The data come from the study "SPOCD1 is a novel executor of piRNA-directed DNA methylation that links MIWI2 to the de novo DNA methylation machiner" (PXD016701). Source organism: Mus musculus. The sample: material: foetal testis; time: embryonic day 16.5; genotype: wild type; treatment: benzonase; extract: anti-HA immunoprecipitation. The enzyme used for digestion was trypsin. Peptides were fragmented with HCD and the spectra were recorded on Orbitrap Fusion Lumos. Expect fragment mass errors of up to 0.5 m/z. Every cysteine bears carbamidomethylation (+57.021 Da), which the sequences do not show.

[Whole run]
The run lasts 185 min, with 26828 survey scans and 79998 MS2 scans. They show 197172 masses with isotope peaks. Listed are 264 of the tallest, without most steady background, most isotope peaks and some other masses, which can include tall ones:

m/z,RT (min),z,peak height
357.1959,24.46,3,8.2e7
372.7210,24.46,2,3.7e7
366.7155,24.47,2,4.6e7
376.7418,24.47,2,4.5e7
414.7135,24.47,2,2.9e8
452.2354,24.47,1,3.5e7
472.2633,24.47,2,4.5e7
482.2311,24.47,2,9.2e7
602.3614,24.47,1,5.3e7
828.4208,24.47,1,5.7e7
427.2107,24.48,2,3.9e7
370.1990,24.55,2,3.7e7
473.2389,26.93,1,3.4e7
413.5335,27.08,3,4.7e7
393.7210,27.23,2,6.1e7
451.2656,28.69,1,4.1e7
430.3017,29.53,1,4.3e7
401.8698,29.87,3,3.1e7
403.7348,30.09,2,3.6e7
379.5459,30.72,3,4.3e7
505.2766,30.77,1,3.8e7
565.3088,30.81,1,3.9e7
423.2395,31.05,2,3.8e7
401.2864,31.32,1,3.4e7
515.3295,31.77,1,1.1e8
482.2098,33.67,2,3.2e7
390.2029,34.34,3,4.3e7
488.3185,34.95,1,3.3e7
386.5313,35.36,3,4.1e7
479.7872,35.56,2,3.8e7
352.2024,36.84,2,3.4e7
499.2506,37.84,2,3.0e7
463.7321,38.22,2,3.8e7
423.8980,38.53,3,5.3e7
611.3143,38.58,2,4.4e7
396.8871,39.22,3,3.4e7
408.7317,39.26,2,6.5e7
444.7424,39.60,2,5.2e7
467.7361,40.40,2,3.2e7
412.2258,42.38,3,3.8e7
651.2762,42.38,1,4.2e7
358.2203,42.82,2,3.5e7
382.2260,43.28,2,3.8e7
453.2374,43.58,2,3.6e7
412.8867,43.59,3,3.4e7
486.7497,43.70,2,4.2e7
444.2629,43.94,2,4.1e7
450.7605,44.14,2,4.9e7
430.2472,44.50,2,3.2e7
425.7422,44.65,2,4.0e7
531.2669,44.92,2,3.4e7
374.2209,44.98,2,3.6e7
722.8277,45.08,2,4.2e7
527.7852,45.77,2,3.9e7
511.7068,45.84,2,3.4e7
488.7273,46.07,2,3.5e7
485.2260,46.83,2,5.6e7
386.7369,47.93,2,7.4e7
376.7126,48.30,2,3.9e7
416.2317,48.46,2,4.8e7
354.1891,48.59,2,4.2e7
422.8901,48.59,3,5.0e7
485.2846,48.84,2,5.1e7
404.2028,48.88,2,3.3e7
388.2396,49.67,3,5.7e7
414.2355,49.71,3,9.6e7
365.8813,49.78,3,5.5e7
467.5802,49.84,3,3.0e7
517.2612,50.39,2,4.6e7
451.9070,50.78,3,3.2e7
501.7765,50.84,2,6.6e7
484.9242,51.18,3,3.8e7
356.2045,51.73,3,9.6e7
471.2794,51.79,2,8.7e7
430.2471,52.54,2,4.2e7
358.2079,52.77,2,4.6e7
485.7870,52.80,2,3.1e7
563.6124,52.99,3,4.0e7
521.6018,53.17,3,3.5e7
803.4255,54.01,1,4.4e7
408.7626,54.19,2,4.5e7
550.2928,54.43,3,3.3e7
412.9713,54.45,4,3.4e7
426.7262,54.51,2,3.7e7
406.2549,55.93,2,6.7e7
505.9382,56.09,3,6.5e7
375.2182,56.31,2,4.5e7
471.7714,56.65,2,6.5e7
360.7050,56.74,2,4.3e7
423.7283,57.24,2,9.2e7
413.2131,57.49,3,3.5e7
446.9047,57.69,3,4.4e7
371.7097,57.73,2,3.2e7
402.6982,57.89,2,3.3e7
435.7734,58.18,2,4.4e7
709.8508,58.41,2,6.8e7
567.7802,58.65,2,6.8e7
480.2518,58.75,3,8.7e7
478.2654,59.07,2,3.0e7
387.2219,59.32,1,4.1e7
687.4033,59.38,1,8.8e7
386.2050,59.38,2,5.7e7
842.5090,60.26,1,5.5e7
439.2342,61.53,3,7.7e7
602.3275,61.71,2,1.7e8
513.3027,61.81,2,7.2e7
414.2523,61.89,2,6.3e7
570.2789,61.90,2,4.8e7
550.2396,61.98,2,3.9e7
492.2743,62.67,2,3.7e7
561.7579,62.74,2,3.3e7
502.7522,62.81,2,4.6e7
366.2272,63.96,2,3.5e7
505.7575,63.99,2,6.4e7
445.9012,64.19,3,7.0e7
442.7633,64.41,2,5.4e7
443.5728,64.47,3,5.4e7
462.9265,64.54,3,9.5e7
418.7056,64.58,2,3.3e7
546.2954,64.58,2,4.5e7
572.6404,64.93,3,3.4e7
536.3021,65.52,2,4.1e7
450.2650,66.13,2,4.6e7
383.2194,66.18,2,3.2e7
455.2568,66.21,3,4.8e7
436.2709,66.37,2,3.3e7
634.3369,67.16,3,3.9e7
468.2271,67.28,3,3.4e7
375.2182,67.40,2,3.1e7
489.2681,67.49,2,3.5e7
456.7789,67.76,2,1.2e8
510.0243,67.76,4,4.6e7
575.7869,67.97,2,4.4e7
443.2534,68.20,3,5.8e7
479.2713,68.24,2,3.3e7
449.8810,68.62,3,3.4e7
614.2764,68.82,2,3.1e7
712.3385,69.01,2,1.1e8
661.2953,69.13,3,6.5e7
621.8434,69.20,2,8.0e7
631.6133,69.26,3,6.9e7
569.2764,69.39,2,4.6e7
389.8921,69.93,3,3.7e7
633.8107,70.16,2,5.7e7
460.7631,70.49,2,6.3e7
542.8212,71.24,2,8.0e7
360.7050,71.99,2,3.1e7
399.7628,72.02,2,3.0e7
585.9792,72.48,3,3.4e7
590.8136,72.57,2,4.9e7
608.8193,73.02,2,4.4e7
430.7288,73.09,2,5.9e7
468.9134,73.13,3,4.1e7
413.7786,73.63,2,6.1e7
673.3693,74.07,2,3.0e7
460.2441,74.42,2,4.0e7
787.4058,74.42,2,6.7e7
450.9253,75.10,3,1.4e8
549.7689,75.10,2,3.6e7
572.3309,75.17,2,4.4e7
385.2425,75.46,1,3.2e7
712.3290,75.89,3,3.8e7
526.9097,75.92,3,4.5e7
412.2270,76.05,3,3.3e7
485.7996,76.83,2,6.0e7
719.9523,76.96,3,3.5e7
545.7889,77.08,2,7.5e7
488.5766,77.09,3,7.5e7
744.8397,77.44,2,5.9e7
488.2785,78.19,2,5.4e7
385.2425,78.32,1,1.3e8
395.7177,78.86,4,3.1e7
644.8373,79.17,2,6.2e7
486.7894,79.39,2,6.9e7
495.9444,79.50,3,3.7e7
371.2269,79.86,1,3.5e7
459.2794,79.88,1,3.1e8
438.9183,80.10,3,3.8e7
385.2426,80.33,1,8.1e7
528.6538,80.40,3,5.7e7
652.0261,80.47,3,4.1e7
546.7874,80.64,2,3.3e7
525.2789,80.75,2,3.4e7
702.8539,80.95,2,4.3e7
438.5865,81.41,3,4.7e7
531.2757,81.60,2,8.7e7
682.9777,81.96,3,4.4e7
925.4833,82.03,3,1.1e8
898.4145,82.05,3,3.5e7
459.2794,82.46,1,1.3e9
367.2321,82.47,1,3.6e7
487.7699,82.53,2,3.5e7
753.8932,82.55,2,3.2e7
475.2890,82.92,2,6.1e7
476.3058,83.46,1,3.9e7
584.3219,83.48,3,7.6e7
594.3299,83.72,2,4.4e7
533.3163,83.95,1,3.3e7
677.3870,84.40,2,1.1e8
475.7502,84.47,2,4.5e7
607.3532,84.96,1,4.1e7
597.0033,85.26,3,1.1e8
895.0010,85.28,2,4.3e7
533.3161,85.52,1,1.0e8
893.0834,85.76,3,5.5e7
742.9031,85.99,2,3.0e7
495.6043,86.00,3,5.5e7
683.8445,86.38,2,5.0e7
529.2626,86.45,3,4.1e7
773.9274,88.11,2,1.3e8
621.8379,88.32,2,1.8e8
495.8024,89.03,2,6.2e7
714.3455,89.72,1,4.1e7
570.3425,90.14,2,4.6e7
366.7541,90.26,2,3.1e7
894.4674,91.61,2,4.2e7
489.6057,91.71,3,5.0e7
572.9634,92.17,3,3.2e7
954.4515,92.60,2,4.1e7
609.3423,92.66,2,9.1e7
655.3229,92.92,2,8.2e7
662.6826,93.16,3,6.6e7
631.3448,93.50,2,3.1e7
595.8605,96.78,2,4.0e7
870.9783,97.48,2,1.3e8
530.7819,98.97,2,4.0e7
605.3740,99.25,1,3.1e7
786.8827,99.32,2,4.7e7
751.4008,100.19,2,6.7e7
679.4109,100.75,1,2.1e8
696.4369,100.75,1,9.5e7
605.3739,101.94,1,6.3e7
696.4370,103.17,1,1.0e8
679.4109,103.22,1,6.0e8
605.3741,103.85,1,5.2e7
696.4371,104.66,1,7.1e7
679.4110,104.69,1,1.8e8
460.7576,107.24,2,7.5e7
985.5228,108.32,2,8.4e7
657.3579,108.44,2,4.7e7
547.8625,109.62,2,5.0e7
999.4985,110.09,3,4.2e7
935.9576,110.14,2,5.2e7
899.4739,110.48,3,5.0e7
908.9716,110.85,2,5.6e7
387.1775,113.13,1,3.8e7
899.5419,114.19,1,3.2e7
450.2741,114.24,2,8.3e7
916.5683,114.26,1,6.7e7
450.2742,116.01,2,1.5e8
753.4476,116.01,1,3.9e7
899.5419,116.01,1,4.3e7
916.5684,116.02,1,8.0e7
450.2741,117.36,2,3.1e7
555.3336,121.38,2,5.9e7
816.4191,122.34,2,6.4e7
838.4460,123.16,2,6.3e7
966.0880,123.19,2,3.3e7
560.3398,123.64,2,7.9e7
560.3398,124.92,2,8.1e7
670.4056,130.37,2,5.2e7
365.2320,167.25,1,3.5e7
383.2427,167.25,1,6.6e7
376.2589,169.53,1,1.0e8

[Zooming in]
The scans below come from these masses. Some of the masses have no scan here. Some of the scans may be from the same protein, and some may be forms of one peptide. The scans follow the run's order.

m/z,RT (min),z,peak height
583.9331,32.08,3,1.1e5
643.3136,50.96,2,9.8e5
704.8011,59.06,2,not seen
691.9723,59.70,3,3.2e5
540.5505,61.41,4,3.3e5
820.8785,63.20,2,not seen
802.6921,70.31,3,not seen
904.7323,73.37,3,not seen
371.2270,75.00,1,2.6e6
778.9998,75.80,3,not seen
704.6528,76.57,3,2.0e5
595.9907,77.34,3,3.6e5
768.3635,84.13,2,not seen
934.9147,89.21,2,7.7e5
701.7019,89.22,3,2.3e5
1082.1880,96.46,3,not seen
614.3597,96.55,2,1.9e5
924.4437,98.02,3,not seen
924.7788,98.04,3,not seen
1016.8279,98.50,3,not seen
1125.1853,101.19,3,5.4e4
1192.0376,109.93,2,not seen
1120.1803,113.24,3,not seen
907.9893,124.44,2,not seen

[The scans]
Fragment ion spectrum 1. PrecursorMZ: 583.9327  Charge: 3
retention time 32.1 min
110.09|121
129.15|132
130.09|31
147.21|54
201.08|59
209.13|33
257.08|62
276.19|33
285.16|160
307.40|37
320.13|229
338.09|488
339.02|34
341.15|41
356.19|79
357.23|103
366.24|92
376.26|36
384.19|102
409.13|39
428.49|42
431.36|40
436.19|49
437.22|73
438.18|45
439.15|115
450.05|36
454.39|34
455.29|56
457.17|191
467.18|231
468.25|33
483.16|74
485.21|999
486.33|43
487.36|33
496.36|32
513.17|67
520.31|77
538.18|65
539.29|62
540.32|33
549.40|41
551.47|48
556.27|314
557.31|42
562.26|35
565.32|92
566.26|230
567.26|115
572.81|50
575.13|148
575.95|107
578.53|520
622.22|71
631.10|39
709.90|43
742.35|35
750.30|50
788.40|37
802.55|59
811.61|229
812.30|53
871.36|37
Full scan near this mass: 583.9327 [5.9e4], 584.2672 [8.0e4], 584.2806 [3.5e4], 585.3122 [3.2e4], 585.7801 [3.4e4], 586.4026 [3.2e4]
Likeliest peptide: KGEQNGQEEKWCEK
Probability: 0.99
From: Mothers against decapentaplegic homolog 3 (Smad3, Q8BUN5)
Annotation:
147.21	y1+
276.19	y2+
622.22	y4+
750.30	y5+
811.61	y13++
742.35	b7+
871.36	b8+
439.15	b11+++
129.15	y1-H2O+

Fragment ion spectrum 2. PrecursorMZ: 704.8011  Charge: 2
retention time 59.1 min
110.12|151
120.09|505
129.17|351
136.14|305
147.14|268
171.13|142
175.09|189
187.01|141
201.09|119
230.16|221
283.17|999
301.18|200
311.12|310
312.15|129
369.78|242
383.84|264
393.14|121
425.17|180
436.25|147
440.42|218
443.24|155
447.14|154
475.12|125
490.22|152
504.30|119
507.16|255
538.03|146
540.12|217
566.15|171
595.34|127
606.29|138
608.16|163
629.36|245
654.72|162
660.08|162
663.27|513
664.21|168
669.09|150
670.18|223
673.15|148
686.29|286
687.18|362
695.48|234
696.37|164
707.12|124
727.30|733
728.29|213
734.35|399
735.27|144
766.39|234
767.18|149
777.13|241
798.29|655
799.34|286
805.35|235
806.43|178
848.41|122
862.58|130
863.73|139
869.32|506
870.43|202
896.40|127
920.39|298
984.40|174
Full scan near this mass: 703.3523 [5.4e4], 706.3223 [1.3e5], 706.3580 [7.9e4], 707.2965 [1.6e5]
Likeliest peptide: FYNDAAGYAM[Oxidation]NR
Probability: 0.99
From: E3 ubiquitin-protein ligase MYCBP2 (Mycbp2, Q7TPH6)
Annotation:
175.09	y1+
436.25	y3+
507.16	y4+
670.18	y5+
727.30	y6+
798.29	y7+
869.32	y8+
984.40	y9+
311.12	b2+
425.17	b3+
540.12	b4+
283.17	a2+
136.14	Imm-Y
728.29	y6+ 13C
799.34	y7+ 13C
870.43	y8+ 13C

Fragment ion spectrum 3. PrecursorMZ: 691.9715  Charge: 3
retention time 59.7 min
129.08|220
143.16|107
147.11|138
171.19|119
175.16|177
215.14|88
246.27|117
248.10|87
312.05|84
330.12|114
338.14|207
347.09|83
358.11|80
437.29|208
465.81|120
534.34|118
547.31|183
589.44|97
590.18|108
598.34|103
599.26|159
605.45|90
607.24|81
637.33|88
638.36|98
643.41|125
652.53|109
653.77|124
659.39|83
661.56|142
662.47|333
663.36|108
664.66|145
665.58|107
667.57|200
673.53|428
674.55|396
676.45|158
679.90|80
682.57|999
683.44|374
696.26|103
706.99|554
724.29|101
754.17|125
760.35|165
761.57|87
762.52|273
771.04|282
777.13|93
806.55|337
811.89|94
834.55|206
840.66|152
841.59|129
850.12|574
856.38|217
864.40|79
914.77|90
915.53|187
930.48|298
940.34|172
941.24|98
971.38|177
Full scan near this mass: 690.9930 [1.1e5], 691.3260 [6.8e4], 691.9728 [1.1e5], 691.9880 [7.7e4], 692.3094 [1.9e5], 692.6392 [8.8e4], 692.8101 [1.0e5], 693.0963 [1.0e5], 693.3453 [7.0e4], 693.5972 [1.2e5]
Likeliest peptide: GASCSAQGFDYGLGNNKGDR
Probability: 0.99
From: a variant or close relative of E3 ubiquitin-protein ligase MYCBP2 (Mycbp2, Q7TPH6)
Annotation:
175.16	y1+
347.09	y3+
589.44	y5+
760.35	y7+
437.29	y8++
930.48	y9+
547.31	y10++
706.99	y13++
771.04	y14++
806.55	y15++
850.12	y16++
129.08	b2+
662.47	b7+
864.40	b17++
330.12	y3-NH3+
358.11	b4-H2O+
663.36	b7+ 13C

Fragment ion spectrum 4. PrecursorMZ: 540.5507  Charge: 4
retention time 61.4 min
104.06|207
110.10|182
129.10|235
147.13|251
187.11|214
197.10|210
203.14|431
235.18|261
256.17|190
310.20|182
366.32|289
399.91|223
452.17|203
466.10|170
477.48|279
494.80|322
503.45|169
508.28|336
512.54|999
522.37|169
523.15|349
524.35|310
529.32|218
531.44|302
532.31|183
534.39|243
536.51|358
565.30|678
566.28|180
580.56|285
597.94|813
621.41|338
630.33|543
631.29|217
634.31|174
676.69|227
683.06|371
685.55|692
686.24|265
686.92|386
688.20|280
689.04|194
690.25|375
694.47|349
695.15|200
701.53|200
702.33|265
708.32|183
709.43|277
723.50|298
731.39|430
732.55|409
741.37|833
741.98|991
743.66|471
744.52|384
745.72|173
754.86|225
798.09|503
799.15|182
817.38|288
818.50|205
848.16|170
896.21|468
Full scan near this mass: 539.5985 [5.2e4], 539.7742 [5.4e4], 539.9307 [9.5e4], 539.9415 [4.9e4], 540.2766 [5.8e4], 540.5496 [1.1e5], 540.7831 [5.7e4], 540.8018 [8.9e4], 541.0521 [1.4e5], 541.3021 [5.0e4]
Likeliest peptide: IPSAPVIPTHQTSVTTERPK
Probability: 0.99
From: Oxysterol-binding protein (Osbpl7, A2A716)
Annotation:
147.13	y1+
529.32	y4+
630.33	y5+
731.39	y6+
366.32	y6++
741.37	y13++
494.80	y13+++
798.09	y14++
896.21	y16++
597.94	y16+++
683.06	y19+++
466.10	b5+
565.30	b6+
129.10	y1-H2O+
110.10	Imm-H
566.28	b6+ 13C
631.29	y5+ 13C

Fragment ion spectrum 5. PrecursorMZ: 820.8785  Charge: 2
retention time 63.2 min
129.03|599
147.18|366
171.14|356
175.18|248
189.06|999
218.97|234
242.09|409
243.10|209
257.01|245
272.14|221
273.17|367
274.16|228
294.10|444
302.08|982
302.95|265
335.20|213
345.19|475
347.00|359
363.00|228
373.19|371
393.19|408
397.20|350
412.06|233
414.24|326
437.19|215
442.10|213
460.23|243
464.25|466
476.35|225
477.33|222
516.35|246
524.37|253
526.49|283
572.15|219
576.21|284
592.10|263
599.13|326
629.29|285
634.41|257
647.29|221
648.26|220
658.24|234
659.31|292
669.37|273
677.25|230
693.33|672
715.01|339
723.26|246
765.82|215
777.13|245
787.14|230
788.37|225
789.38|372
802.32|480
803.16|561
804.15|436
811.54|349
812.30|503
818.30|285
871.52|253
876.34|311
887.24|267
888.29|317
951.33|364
Likeliest peptide: MGIASTEEETQAVM[Oxidation]K
Probability: 0.99
From: E3 ubiquitin-protein ligase MYCBP2 (Mycbp2, Q7TPH6)
Annotation:
147.18	y1+
294.10	y2+
393.19	y3+
464.25	y4+
693.33	y6+
951.33	y8+
476.35	y8++
189.06	b2+
302.08	b3+
373.19	b4+
460.23	b5+
129.03	y1-H2O+
442.10	b5-H2O+
345.19	a4+

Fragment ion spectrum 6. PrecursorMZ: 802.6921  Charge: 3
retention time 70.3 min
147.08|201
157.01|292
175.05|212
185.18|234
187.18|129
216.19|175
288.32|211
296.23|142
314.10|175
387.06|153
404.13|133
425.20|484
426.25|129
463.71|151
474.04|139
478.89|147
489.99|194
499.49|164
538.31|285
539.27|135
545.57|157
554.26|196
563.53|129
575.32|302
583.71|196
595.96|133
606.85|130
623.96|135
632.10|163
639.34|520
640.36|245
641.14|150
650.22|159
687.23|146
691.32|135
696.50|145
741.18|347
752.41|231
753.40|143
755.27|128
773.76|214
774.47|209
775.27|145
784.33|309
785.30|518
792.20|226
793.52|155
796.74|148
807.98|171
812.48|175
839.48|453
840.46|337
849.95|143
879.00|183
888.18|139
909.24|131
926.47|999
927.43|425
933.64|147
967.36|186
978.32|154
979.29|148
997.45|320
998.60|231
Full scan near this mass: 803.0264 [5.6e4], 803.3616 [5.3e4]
Likeliest peptide: SPECTGCGEESSQASSLTLHLR
Probability: 0.99
From: Zinc finger protein 260 (Znf260, Q62513)
Annotation:
175.05	y1+
425.20	y3+
538.31	y4+
639.34	y5+
752.41	y6+
839.48	y7+
926.47	y8+
463.71	y8++
997.45	y9+
606.85	y11++
650.22	y12++
807.98	y15++
888.18	y16++
967.36	y18++
185.18	b2+
314.10	b3+
474.04	b4+
575.32	b5+
632.10	b6+
792.20	b7+
978.32	b9+
741.18	b14++
784.33	b15++
157.01	a2+ or y1-H2O+
796.74	precursor-H2O+++
426.25	y3+ 13C
539.27	y4+ 13C
640.36	y5+ 13C
753.40	y6+ 13C
927.43	y8+ 13C
998.60	y9+ 13C

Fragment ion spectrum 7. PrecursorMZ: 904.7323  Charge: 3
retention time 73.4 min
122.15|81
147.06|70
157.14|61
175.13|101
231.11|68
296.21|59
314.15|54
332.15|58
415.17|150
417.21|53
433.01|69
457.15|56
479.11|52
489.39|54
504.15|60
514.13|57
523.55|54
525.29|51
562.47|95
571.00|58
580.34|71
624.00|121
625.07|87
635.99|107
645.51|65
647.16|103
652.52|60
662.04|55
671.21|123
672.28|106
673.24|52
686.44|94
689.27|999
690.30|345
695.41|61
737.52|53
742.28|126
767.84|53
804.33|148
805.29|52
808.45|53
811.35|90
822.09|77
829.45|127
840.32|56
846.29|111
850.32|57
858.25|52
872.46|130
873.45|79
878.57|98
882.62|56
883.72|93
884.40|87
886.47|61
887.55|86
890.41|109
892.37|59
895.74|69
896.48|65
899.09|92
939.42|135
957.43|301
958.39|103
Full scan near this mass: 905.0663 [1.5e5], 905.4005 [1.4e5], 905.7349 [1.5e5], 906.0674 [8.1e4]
Likeliest peptide: VGETFHASQPSM[Oxidation]TVDGFTDPSNSER
Probability: 0.90
From: Mothers against decapentaplegic homolog 3 (Smad3, Q8BUN5)
Annotation:
175.13	y1+
689.27	y6+
804.33	y7+
878.57	y16++
671.21	b6+
742.28	b7+
829.45	b8+
415.17	b8++
957.43	b9+
695.41	b13++
811.35	b8-H2O+
939.42	b9-H2O+
635.99	b12-H2O++
686.44	b13-H2O++
899.09	precursor-H2O+++
690.30	y6+ 13C
805.29	y7+ 13C
958.39	b9+ 13C

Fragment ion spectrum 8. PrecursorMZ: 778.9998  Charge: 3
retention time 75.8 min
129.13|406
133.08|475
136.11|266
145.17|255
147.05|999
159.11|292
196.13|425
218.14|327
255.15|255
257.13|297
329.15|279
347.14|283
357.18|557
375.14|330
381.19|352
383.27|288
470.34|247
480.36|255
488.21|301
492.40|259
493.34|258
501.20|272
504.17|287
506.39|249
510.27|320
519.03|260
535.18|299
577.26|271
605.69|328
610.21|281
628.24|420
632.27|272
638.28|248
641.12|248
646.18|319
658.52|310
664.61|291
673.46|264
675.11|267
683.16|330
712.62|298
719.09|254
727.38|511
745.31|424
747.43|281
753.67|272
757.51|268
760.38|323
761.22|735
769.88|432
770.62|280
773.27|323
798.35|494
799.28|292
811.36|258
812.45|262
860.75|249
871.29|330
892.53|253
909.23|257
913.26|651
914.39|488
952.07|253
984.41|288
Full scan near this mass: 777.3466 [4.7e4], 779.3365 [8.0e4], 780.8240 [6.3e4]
Likeliest peptide: SGTELSAVGSVCSDADCQEYAK as its M+1 isotope
Probability: 0.99
From: E3 ubiquitin-protein ligase MYCBP2 (Mycbp2, Q7TPH6)
Annotation:
147.05	y1+
218.14	y2+
381.19	y3+
510.27	y4+
638.28	y5+
798.35	y6+
913.26	y7+
984.41	y8+
145.17	b2+
375.14	b4+
488.21	b5+
646.18	b7+
745.31	b8+
129.13	y1-H2O+
628.24	b7-H2O+
727.38	b8-H2O+
347.14	a4+
136.11	Imm-Y
799.28	y6+ 13C
914.39	y7+ 13C

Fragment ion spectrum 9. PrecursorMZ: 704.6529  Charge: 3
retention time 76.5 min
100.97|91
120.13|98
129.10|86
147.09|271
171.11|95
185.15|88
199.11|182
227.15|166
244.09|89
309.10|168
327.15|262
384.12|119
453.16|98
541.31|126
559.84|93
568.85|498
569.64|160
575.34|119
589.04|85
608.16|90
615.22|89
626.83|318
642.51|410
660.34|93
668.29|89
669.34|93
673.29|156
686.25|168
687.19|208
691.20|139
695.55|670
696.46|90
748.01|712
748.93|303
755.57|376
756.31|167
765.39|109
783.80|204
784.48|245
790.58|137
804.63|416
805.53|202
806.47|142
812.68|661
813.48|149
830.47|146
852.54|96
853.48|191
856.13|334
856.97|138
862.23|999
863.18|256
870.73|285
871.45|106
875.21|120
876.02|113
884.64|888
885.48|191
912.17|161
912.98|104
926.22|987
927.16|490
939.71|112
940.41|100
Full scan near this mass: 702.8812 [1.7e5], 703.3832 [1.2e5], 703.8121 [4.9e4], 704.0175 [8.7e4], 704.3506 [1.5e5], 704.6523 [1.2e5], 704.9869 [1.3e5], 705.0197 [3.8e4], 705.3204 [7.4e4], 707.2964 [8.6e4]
Likeliest peptide: ESQGSGGPEFPCNSFLRDK
Probability: 0.99
From: Homeobox protein Hox-D9 (Hoxd9, P28357)
Annotation:
147.09	y1+
765.39	y6+
568.85	y9++
642.51	y10++
755.57	y12++
783.80	y13++
812.68	y14++
856.13	y15++
884.64	y16++
926.22	b17++
129.10	y1-H2O+
244.09	y2-H2O+
660.34	y5-H2O+
199.11	b2-H2O+
327.15	b3-H2O+
384.12	b4-H2O+
120.13	Imm-F

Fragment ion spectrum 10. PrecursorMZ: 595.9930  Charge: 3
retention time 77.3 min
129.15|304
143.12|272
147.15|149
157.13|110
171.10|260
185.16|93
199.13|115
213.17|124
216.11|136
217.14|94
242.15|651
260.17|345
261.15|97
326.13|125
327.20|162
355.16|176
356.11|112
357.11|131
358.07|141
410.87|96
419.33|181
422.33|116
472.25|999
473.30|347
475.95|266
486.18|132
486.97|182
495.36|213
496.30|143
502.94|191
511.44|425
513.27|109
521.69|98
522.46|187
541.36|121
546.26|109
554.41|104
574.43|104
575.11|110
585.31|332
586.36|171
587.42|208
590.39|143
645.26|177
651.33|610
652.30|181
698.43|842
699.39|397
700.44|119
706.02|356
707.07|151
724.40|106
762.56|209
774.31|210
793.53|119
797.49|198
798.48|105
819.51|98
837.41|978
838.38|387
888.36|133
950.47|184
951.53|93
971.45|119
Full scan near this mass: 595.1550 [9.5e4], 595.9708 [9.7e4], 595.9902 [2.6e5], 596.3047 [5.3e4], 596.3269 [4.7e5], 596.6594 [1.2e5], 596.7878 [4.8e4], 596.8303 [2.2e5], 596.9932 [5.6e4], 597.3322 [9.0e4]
Likeliest peptide: SKSENVENTVIIPDIK
Probability: 0.99
From: E3 ubiquitin-protein ligase MYCBP2 (Mycbp2, Q7TPH6)
Annotation:
147.15	y1+
260.17	y2+
472.25	y4+
585.31	y5+
698.43	y6+
797.49	y7+
216.11	b2+
546.26	b5+
645.26	b6+
774.31	b7+
888.36	b8+
495.36	b9++
129.15	y1-H2O+
242.15	y2-H2O+
199.13	b2-NH3+
971.45	b9-H2O+
486.18	b9-H2O++
473.30	y4+ 13C
586.36	y5+ 13C
699.39	y6+ 13C
798.48	y7+ 13C

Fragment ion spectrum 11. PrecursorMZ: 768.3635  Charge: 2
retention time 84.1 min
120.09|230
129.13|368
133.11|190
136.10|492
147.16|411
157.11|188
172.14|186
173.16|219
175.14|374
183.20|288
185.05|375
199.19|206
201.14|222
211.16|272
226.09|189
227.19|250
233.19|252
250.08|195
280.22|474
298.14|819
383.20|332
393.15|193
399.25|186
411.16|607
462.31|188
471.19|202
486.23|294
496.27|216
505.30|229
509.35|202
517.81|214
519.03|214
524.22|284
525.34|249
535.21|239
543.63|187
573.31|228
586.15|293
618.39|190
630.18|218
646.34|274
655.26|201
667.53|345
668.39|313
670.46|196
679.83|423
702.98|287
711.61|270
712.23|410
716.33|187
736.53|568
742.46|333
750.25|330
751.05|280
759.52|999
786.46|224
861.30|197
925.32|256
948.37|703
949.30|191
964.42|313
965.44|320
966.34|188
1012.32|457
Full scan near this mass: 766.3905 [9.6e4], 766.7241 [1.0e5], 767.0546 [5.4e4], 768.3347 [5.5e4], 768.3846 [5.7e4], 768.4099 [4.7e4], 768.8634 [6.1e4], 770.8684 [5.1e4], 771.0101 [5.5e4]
Likeliest peptide: LPSLLSCDDVNM[Oxidation]R
Probability: 0.99
From: Interferon-related developmental regulator 1 (Ifrd1, P19182)
Annotation:
175.14	y1+
535.21	y4+
925.32	y7+
1012.32	y8+
712.23	y12++
211.16	b2+
298.14	b3+
411.16	b4+
524.22	b5+
157.11	y1-H2O+
280.22	b3-H2O+
393.15	b4-H2O+
183.20	a2+
496.27	a5+
383.20	y6++ or a4+
759.52	precursor-H2O++

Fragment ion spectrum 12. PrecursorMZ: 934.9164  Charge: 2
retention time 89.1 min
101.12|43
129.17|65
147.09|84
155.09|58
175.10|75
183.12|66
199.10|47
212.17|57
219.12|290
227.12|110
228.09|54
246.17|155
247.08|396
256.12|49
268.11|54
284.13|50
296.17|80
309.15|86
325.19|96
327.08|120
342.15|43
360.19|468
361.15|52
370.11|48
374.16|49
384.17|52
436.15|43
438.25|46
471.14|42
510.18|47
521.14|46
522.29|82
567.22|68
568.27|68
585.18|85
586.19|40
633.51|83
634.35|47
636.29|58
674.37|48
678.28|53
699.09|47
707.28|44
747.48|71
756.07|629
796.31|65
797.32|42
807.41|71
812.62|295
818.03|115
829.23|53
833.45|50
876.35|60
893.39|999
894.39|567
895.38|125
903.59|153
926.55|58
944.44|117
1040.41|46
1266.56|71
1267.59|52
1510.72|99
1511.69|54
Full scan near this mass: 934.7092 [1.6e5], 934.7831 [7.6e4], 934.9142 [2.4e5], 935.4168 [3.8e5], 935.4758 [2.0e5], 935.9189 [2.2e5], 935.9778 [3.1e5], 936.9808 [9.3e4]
Likeliest peptide: ESQGSGGPEFPCNSFLR
Probability: 0.99
From: Homeobox protein Hox-D9 (Hoxd9, P28357)
Annotation:
175.10	y1+
522.29	y4+
636.29	y5+
796.31	y6+
893.39	y7+
1040.41	y8+
1266.56	y10+
829.23	b9+
876.35	y7-NH3+
818.03	y15-H2O++
199.10	b2-H2O+
327.08	b3-H2O+
384.17	b4-H2O+
471.14	b5-H2O+
585.18	b7-H2O+
374.16	a4+
797.32	y6+ 13C
894.39	y7+ 13C
1267.59	y10+ 13C

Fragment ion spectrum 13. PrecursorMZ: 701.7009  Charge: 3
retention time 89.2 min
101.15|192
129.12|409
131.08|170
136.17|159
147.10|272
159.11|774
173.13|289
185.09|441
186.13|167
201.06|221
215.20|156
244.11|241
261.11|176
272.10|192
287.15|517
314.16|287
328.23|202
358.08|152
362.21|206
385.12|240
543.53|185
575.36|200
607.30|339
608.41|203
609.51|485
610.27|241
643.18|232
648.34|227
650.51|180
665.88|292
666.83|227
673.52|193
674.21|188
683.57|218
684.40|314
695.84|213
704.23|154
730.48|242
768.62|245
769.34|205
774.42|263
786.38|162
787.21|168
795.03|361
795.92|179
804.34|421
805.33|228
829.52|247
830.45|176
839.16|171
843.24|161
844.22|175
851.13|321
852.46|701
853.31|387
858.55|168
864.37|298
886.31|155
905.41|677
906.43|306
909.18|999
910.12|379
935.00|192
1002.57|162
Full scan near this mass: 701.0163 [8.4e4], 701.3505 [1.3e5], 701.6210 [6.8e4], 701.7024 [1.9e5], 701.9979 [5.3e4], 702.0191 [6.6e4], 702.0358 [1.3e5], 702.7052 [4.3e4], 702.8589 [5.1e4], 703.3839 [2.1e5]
Likeliest peptide: TGQLDELEKAITTQNVNTK
Probability: 0.98
From: Mothers against decapentaplegic homolog 3 (Smad3, Q8BUN5)
Annotation:
147.10	y1+
362.21	y3+
575.36	y5+
804.34	y7+
905.41	y8+
609.51	y11++
674.21	y12++
730.48	y13++
795.03	y14++
852.46	y15++
909.18	y16++
159.11	b2+
287.15	b3+
886.31	b8+
543.53	b10++
650.51	b12++
129.12	y1-H2O+
131.08	a2+
695.84	precursor-H2O+++
805.33	y7+ 13C
906.43	y8+ 13C

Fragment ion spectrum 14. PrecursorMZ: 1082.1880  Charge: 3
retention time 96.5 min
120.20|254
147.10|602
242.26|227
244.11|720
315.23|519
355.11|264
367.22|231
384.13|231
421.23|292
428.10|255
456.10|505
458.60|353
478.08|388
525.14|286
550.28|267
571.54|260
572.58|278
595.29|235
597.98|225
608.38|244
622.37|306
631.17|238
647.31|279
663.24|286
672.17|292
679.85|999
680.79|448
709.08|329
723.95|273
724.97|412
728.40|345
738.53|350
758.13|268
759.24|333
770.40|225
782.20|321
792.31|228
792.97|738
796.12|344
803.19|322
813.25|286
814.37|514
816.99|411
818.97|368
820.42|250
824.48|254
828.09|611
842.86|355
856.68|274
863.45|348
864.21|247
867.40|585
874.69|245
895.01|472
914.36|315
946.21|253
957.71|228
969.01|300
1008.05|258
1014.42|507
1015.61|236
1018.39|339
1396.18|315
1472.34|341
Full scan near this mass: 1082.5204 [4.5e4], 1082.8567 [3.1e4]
Likeliest peptide: FGPPGPGTQGRPAGVADGPAAATAEFASCSFAPK
Probability: 0.90
From: Homeobox protein Hox-D9 (Hoxd9, P28357)
Annotation:
147.10	y1+
244.11	y2+
315.23	y3+
355.11	y6++
796.12	y7+
867.40	y8+
1014.42	y9+
813.25	y16++
1472.34	y31++
456.10	b5+
782.20	b17++
428.10	a5+
525.14	a6+
1015.61	y9+ 13C

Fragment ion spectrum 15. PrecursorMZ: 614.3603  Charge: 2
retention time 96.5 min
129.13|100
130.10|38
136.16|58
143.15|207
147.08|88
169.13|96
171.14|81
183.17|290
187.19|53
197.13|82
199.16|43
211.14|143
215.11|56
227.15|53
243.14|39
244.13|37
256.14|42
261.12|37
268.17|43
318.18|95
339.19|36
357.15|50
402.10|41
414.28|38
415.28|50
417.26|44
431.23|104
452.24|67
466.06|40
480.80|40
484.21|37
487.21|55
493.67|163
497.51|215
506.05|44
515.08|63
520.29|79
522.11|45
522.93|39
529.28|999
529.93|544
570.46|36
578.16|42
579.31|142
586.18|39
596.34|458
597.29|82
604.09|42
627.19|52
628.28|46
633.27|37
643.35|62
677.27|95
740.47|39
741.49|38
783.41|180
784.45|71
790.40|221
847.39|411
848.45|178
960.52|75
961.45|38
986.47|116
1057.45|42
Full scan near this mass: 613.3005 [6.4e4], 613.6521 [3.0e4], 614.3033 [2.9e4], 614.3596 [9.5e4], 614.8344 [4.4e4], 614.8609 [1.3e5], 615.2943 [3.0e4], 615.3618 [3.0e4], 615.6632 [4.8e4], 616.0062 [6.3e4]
Likeliest peptide: GIPIGM[Oxidation]LVLGNK
Probability: 0.99
From: E3 ubiquitin-protein ligase MYCBP2 (Mycbp2, Q7TPH6)
Annotation:
147.08	y1+
261.12	y2+
318.18	y3+
431.23	y4+
643.35	y6+
790.40	y7+
847.39	y8+
960.52	y9+
480.80	y9++
529.28	y10++
171.14	b2+
268.17	b3+
129.13	y1-H2O+
243.14	y2-H2O+
414.28	y4-NH3+
143.15	a2+
848.45	y8+ 13C
961.45	y9+ 13C

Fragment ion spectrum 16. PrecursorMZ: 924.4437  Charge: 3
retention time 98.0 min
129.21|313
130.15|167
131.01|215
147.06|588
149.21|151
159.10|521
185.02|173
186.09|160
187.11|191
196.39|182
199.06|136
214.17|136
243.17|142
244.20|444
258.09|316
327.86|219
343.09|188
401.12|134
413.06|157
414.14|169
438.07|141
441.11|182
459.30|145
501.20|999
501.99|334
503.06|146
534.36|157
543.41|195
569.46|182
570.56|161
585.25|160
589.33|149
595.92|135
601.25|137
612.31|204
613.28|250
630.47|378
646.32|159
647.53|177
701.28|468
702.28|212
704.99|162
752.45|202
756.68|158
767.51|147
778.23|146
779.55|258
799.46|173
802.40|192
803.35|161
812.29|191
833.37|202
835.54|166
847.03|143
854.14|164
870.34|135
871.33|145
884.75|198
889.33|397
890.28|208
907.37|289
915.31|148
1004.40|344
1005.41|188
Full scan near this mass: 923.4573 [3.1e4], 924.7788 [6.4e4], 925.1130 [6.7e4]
Likeliest peptide: LKEVDDVLGGAAAWENVDSTAEPCPK
Probability: 0.90
From: DNA-directed RNA polymerase III subunit RPC10 (Polr3k, Q9CQZ7)
Annotation:
147.06	y1+
244.20	y2+
501.20	y4+
701.28	y6+
889.33	y8+
1004.40	y9+
585.25	b5+
799.46	b7+
884.75	b17++
871.33	y8-H2O+
214.17	a2+
802.40	y7+ or y14++
159.10	Imm-W
702.28	y6+ 13C
890.28	y8+ 13C
1005.41	y9+ 13C

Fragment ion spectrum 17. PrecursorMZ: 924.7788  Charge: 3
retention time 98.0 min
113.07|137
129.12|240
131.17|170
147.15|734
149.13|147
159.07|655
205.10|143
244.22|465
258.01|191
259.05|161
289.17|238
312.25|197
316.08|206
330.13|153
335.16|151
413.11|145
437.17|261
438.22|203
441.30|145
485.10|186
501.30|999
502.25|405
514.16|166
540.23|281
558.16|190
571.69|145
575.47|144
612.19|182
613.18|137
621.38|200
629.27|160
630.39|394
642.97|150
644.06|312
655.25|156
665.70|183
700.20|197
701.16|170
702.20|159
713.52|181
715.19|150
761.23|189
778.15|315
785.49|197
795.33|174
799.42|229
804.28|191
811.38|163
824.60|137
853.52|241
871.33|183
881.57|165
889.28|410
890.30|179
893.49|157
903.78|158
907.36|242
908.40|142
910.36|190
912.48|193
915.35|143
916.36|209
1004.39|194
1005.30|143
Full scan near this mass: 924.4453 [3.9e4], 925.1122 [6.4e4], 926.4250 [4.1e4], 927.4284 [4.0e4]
Likeliest peptide: LKEVDDVLGGAAAWENVDSTAEPCPK as its M+1 isotope
Probability: 0.99
From: DNA-directed RNA polymerase III subunit RPC10 (Polr3k, Q9CQZ7)
Annotation:
147.15	y1+
244.22	y2+
501.30	y4+
630.39	y5+
889.28	y8+
1004.39	y9+
700.20	b6+
799.42	b7+
912.48	b8+
713.52	b14++
778.15	b15++
129.12	y1-H2O+
159.07	Imm-W
502.25	y4+ 13C
890.30	y8+ 13C
1005.30	y9+ 13C

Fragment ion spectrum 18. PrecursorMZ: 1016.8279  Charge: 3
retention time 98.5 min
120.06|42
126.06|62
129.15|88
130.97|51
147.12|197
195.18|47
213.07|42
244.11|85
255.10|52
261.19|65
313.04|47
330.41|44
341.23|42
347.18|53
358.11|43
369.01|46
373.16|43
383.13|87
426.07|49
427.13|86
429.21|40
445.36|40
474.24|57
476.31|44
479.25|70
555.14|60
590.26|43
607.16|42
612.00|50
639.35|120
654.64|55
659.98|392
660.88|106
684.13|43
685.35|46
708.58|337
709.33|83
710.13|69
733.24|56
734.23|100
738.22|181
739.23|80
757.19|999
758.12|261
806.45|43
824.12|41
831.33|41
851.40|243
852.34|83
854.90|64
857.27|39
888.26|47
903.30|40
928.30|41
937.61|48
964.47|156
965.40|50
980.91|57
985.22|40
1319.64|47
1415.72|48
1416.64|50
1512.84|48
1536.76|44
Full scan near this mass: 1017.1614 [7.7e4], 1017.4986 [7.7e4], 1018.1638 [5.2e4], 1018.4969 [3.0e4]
Likeliest peptide: HEDEQVLLDQNSQPPPPSPFSVQAFNK
Probability: 0.99
From: E3 ubiquitin-protein ligase MYCBP2 (Mycbp2, Q7TPH6)
Annotation:
147.12	y1+
261.19	y2+
479.25	y4+
659.98	y12++
1415.72	y13+
708.58	y13++
1512.84	y14+
757.19	y14++
639.35	b5+
738.22	b6+
851.40	b7+
964.47	b8+
1536.76	b13+
129.15	y1-H2O+
244.11	y2-NH3+
590.26	y5-NH3+
120.06	Imm-F
739.23	b6+ 13C
852.34	b7+ 13C
965.40	b8+ 13C
1416.64	y13+ 13C

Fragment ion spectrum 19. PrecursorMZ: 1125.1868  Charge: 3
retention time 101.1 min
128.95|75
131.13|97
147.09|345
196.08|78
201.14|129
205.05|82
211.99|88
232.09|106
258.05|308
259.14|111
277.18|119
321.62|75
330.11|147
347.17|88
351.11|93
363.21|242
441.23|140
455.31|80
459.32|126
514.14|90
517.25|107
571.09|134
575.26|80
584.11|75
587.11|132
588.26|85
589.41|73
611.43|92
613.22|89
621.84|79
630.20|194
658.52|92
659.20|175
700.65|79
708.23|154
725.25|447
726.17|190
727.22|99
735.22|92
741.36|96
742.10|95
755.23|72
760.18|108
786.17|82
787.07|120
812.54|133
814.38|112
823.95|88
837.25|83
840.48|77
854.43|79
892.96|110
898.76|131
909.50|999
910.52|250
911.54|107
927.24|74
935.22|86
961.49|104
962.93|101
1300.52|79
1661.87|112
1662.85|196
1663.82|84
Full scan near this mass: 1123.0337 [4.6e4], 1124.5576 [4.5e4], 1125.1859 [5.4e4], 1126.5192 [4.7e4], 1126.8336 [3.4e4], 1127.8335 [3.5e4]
Likeliest peptide: SWM[Oxidation]EPLPGFPGGAGGGGGSGGGGGGGPGPVPSPGGPANGR
Probability: 0.50
From: Homeobox protein Hox-D9 (Hoxd9, P28357), if the peptide is right
Annotation:
232.09	y2+
514.14	y5+
258.05	y5++
571.09	y6+
725.25	y8+
363.21	y8++
812.54	y9+
909.50	y10+
455.31	y10++
760.18	b6+
708.23	y8-NH3+
892.96	y23-H2O++
630.20	y14++ or b5-NH3+
726.17	y8+ 13C
910.52	y10+ 13C

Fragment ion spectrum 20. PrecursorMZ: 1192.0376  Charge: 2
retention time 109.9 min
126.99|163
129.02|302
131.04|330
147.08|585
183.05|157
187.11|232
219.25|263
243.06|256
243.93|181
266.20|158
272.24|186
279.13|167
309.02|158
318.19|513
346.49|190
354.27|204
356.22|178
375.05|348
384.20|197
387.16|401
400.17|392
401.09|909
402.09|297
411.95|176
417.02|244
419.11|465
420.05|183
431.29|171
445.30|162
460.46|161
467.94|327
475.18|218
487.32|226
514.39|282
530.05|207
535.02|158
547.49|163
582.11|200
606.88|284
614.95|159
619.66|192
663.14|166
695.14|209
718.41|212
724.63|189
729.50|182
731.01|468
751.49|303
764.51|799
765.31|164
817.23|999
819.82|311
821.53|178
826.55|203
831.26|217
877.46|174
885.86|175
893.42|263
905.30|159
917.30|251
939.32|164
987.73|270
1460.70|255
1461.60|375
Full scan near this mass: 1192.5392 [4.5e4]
Likeliest peptide: WMTIEFDPQCGTAQSEDVIR
Probability: 0.90
From: E3 ubiquitin-protein ligase MYCBP2 (Mycbp2, Q7TPH6)
Annotation:
387.16	y3+
718.41	y6+
917.30	y8+
1460.70	y13+
731.01	y13++
318.19	b2+
419.11	b3+
401.09	b3-H2O+
514.39	b4-H2O+
905.30	b7-H2O+
402.09	b3-H2O+ 13C
420.05	b3+ 13C

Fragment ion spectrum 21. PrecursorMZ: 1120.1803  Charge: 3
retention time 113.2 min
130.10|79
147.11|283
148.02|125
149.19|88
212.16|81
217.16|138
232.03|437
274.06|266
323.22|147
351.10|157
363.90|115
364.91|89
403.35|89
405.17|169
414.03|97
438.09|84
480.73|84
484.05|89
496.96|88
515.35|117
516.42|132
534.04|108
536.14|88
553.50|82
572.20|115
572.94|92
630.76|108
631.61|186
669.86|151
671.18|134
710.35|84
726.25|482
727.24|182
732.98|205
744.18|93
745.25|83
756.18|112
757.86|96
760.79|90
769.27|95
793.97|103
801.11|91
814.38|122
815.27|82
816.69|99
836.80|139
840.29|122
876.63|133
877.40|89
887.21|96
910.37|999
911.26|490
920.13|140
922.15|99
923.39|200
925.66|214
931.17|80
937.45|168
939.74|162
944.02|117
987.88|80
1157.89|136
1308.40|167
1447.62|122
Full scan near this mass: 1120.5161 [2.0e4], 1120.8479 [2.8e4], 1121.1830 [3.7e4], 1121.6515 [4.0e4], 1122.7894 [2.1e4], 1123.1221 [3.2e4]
Likeliest peptide: SWMEPLPGFPGGAGGGGGSGGGGGGGPGPVPSPGGPAN[Deamidated]GR
Probability: 0.90
From: Homeobox protein Hox-D9 (Hoxd9, P28357)
Annotation:
232.03	y2+
515.35	y5+
572.20	y6+
726.25	y8+
910.37	y10+
630.76	y14++
931.17	y24++
987.88	y26++
1157.89	y31++
274.06	b2+
405.17	b3+
534.04	b4+
744.18	b6+
1308.40	y34++ or b32-H2O++
727.24	y8+ 13C
911.26	y10+ 13C

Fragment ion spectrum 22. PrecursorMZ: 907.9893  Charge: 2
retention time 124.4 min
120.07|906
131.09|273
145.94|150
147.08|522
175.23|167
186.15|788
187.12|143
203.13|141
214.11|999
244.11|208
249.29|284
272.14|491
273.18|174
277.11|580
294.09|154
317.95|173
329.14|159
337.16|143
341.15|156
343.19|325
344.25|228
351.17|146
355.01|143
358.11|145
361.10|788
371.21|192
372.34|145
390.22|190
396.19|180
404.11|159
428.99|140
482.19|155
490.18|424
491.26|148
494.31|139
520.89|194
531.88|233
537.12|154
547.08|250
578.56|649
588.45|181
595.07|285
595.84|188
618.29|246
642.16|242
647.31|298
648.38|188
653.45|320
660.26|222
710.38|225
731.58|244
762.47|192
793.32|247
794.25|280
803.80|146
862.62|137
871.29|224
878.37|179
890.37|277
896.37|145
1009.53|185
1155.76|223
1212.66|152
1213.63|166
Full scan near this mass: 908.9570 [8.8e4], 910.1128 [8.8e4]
Likeliest peptide: NVFELGPPVMLDAATLK
Probability: 0.98
From: Interferon-related developmental regulator 1 (Ifrd1, P19182)
Annotation:
147.08	y1+
618.29	y6+
578.56	y11++
1212.66	y12+
214.11	b2+
361.10	b3+
490.18	b4+
660.26	b6+
186.15	a2+
343.19	b3-H2O+ or y3-H2O+
120.07	Imm-F
491.26	b4+ 13C

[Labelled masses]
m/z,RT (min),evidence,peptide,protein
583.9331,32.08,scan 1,KGEQNGQEEKWCEK,Smad3
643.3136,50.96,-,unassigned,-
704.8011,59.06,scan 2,FYNDAAGYAM[Oxidation]NR,Mycbp2
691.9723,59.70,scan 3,GASCSAQGFDYGLGNNKGDR,a variant or close relative of Mycbp2
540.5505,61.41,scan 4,IPSAPVIPTHQTSVTTERPK,Osbpl7
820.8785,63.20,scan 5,MGIASTEEETQAVM[Oxidation]K,Mycbp2
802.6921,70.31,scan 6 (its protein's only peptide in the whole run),SPECTGCGEESSQASSLTLHLR,Znf260 (rests on one peptide)
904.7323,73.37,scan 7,VGETFHASQPSM[Oxidation]TVDGFTDPSNSER,Smad3
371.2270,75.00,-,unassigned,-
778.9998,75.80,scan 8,SGTELSAVGSVCSDADCQEYAK as its M+1 isotope,Mycbp2
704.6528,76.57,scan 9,ESQGSGGPEFPCNSFLRDK,Hoxd9
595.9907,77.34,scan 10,SKSENVENTVIIPDIK,Mycbp2
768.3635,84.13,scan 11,LPSLLSCDDVNM[Oxidation]R,Ifrd1
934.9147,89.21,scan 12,ESQGSGGPEFPCNSFLR,Hoxd9
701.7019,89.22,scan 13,TGQLDELEKAITTQNVNTK,Smad3
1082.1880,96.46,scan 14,FGPPGPGTQGRPAGVADGPAAATAEFASCSFAPK,Hoxd9
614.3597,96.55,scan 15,GIPIGM[Oxidation]LVLGNK,Mycbp2
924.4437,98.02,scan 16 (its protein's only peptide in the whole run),LKEVDDVLGGAAAWENVDSTAEPCPK,Polr3k (rests on one peptide)
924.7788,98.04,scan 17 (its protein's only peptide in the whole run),LKEVDDVLGGAAAWENVDSTAEPCPK as its M+1 isotope,Polr3k (rests on one peptide)
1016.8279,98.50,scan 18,HEDEQVLLDQNSQPPPPSPFSVQAFNK,Mycbp2
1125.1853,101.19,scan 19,SWM[Oxidation]EPLPGFPGGAGGGGGSGGGGGGGPGPVPSPGGPANGR (uncertain),"Hoxd9, if the peptide is right"
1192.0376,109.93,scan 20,WMTIEFDPQCGTAQSEDVIR,Mycbp2
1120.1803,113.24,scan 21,SWMEPLPGFPGGAGGGGGSGGGGGGGPGPVPSPGGPAN[Deamidated]GR,Hoxd9
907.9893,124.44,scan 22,NVFELGPPVMLDAATLK,Ifrd1

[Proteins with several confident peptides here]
- Scans 1, 7 and 13: 3 peptides of Mothers against decapentaplegic homolog 3 (Smad3, Q8BUN5). These scans cover residues 20-33, 45-63 and 244-268 of its 425 residues.
- Scans 2, 3, 5, 8, 10, 15, 18 and 20: 8 peptides of E3 ubiquitin-protein ligase MYCBP2 (Mycbp2, Q7TPH6) or of its close relatives.
- Scans 9, 12, 14 and 21: 4 peptides of Homeobox protein Hox-D9 (Hoxd9, P28357). These scans cover residues 28-61, 106-145 and 186-204 of its 339 residues. Scan 19 may belong here too.
- Scans 11 and 22: 2 peptides of Interferon-related developmental regulator 1 (Ifrd1, P19182). These scans cover residues 269-281 and 395-411 of its 449 residues.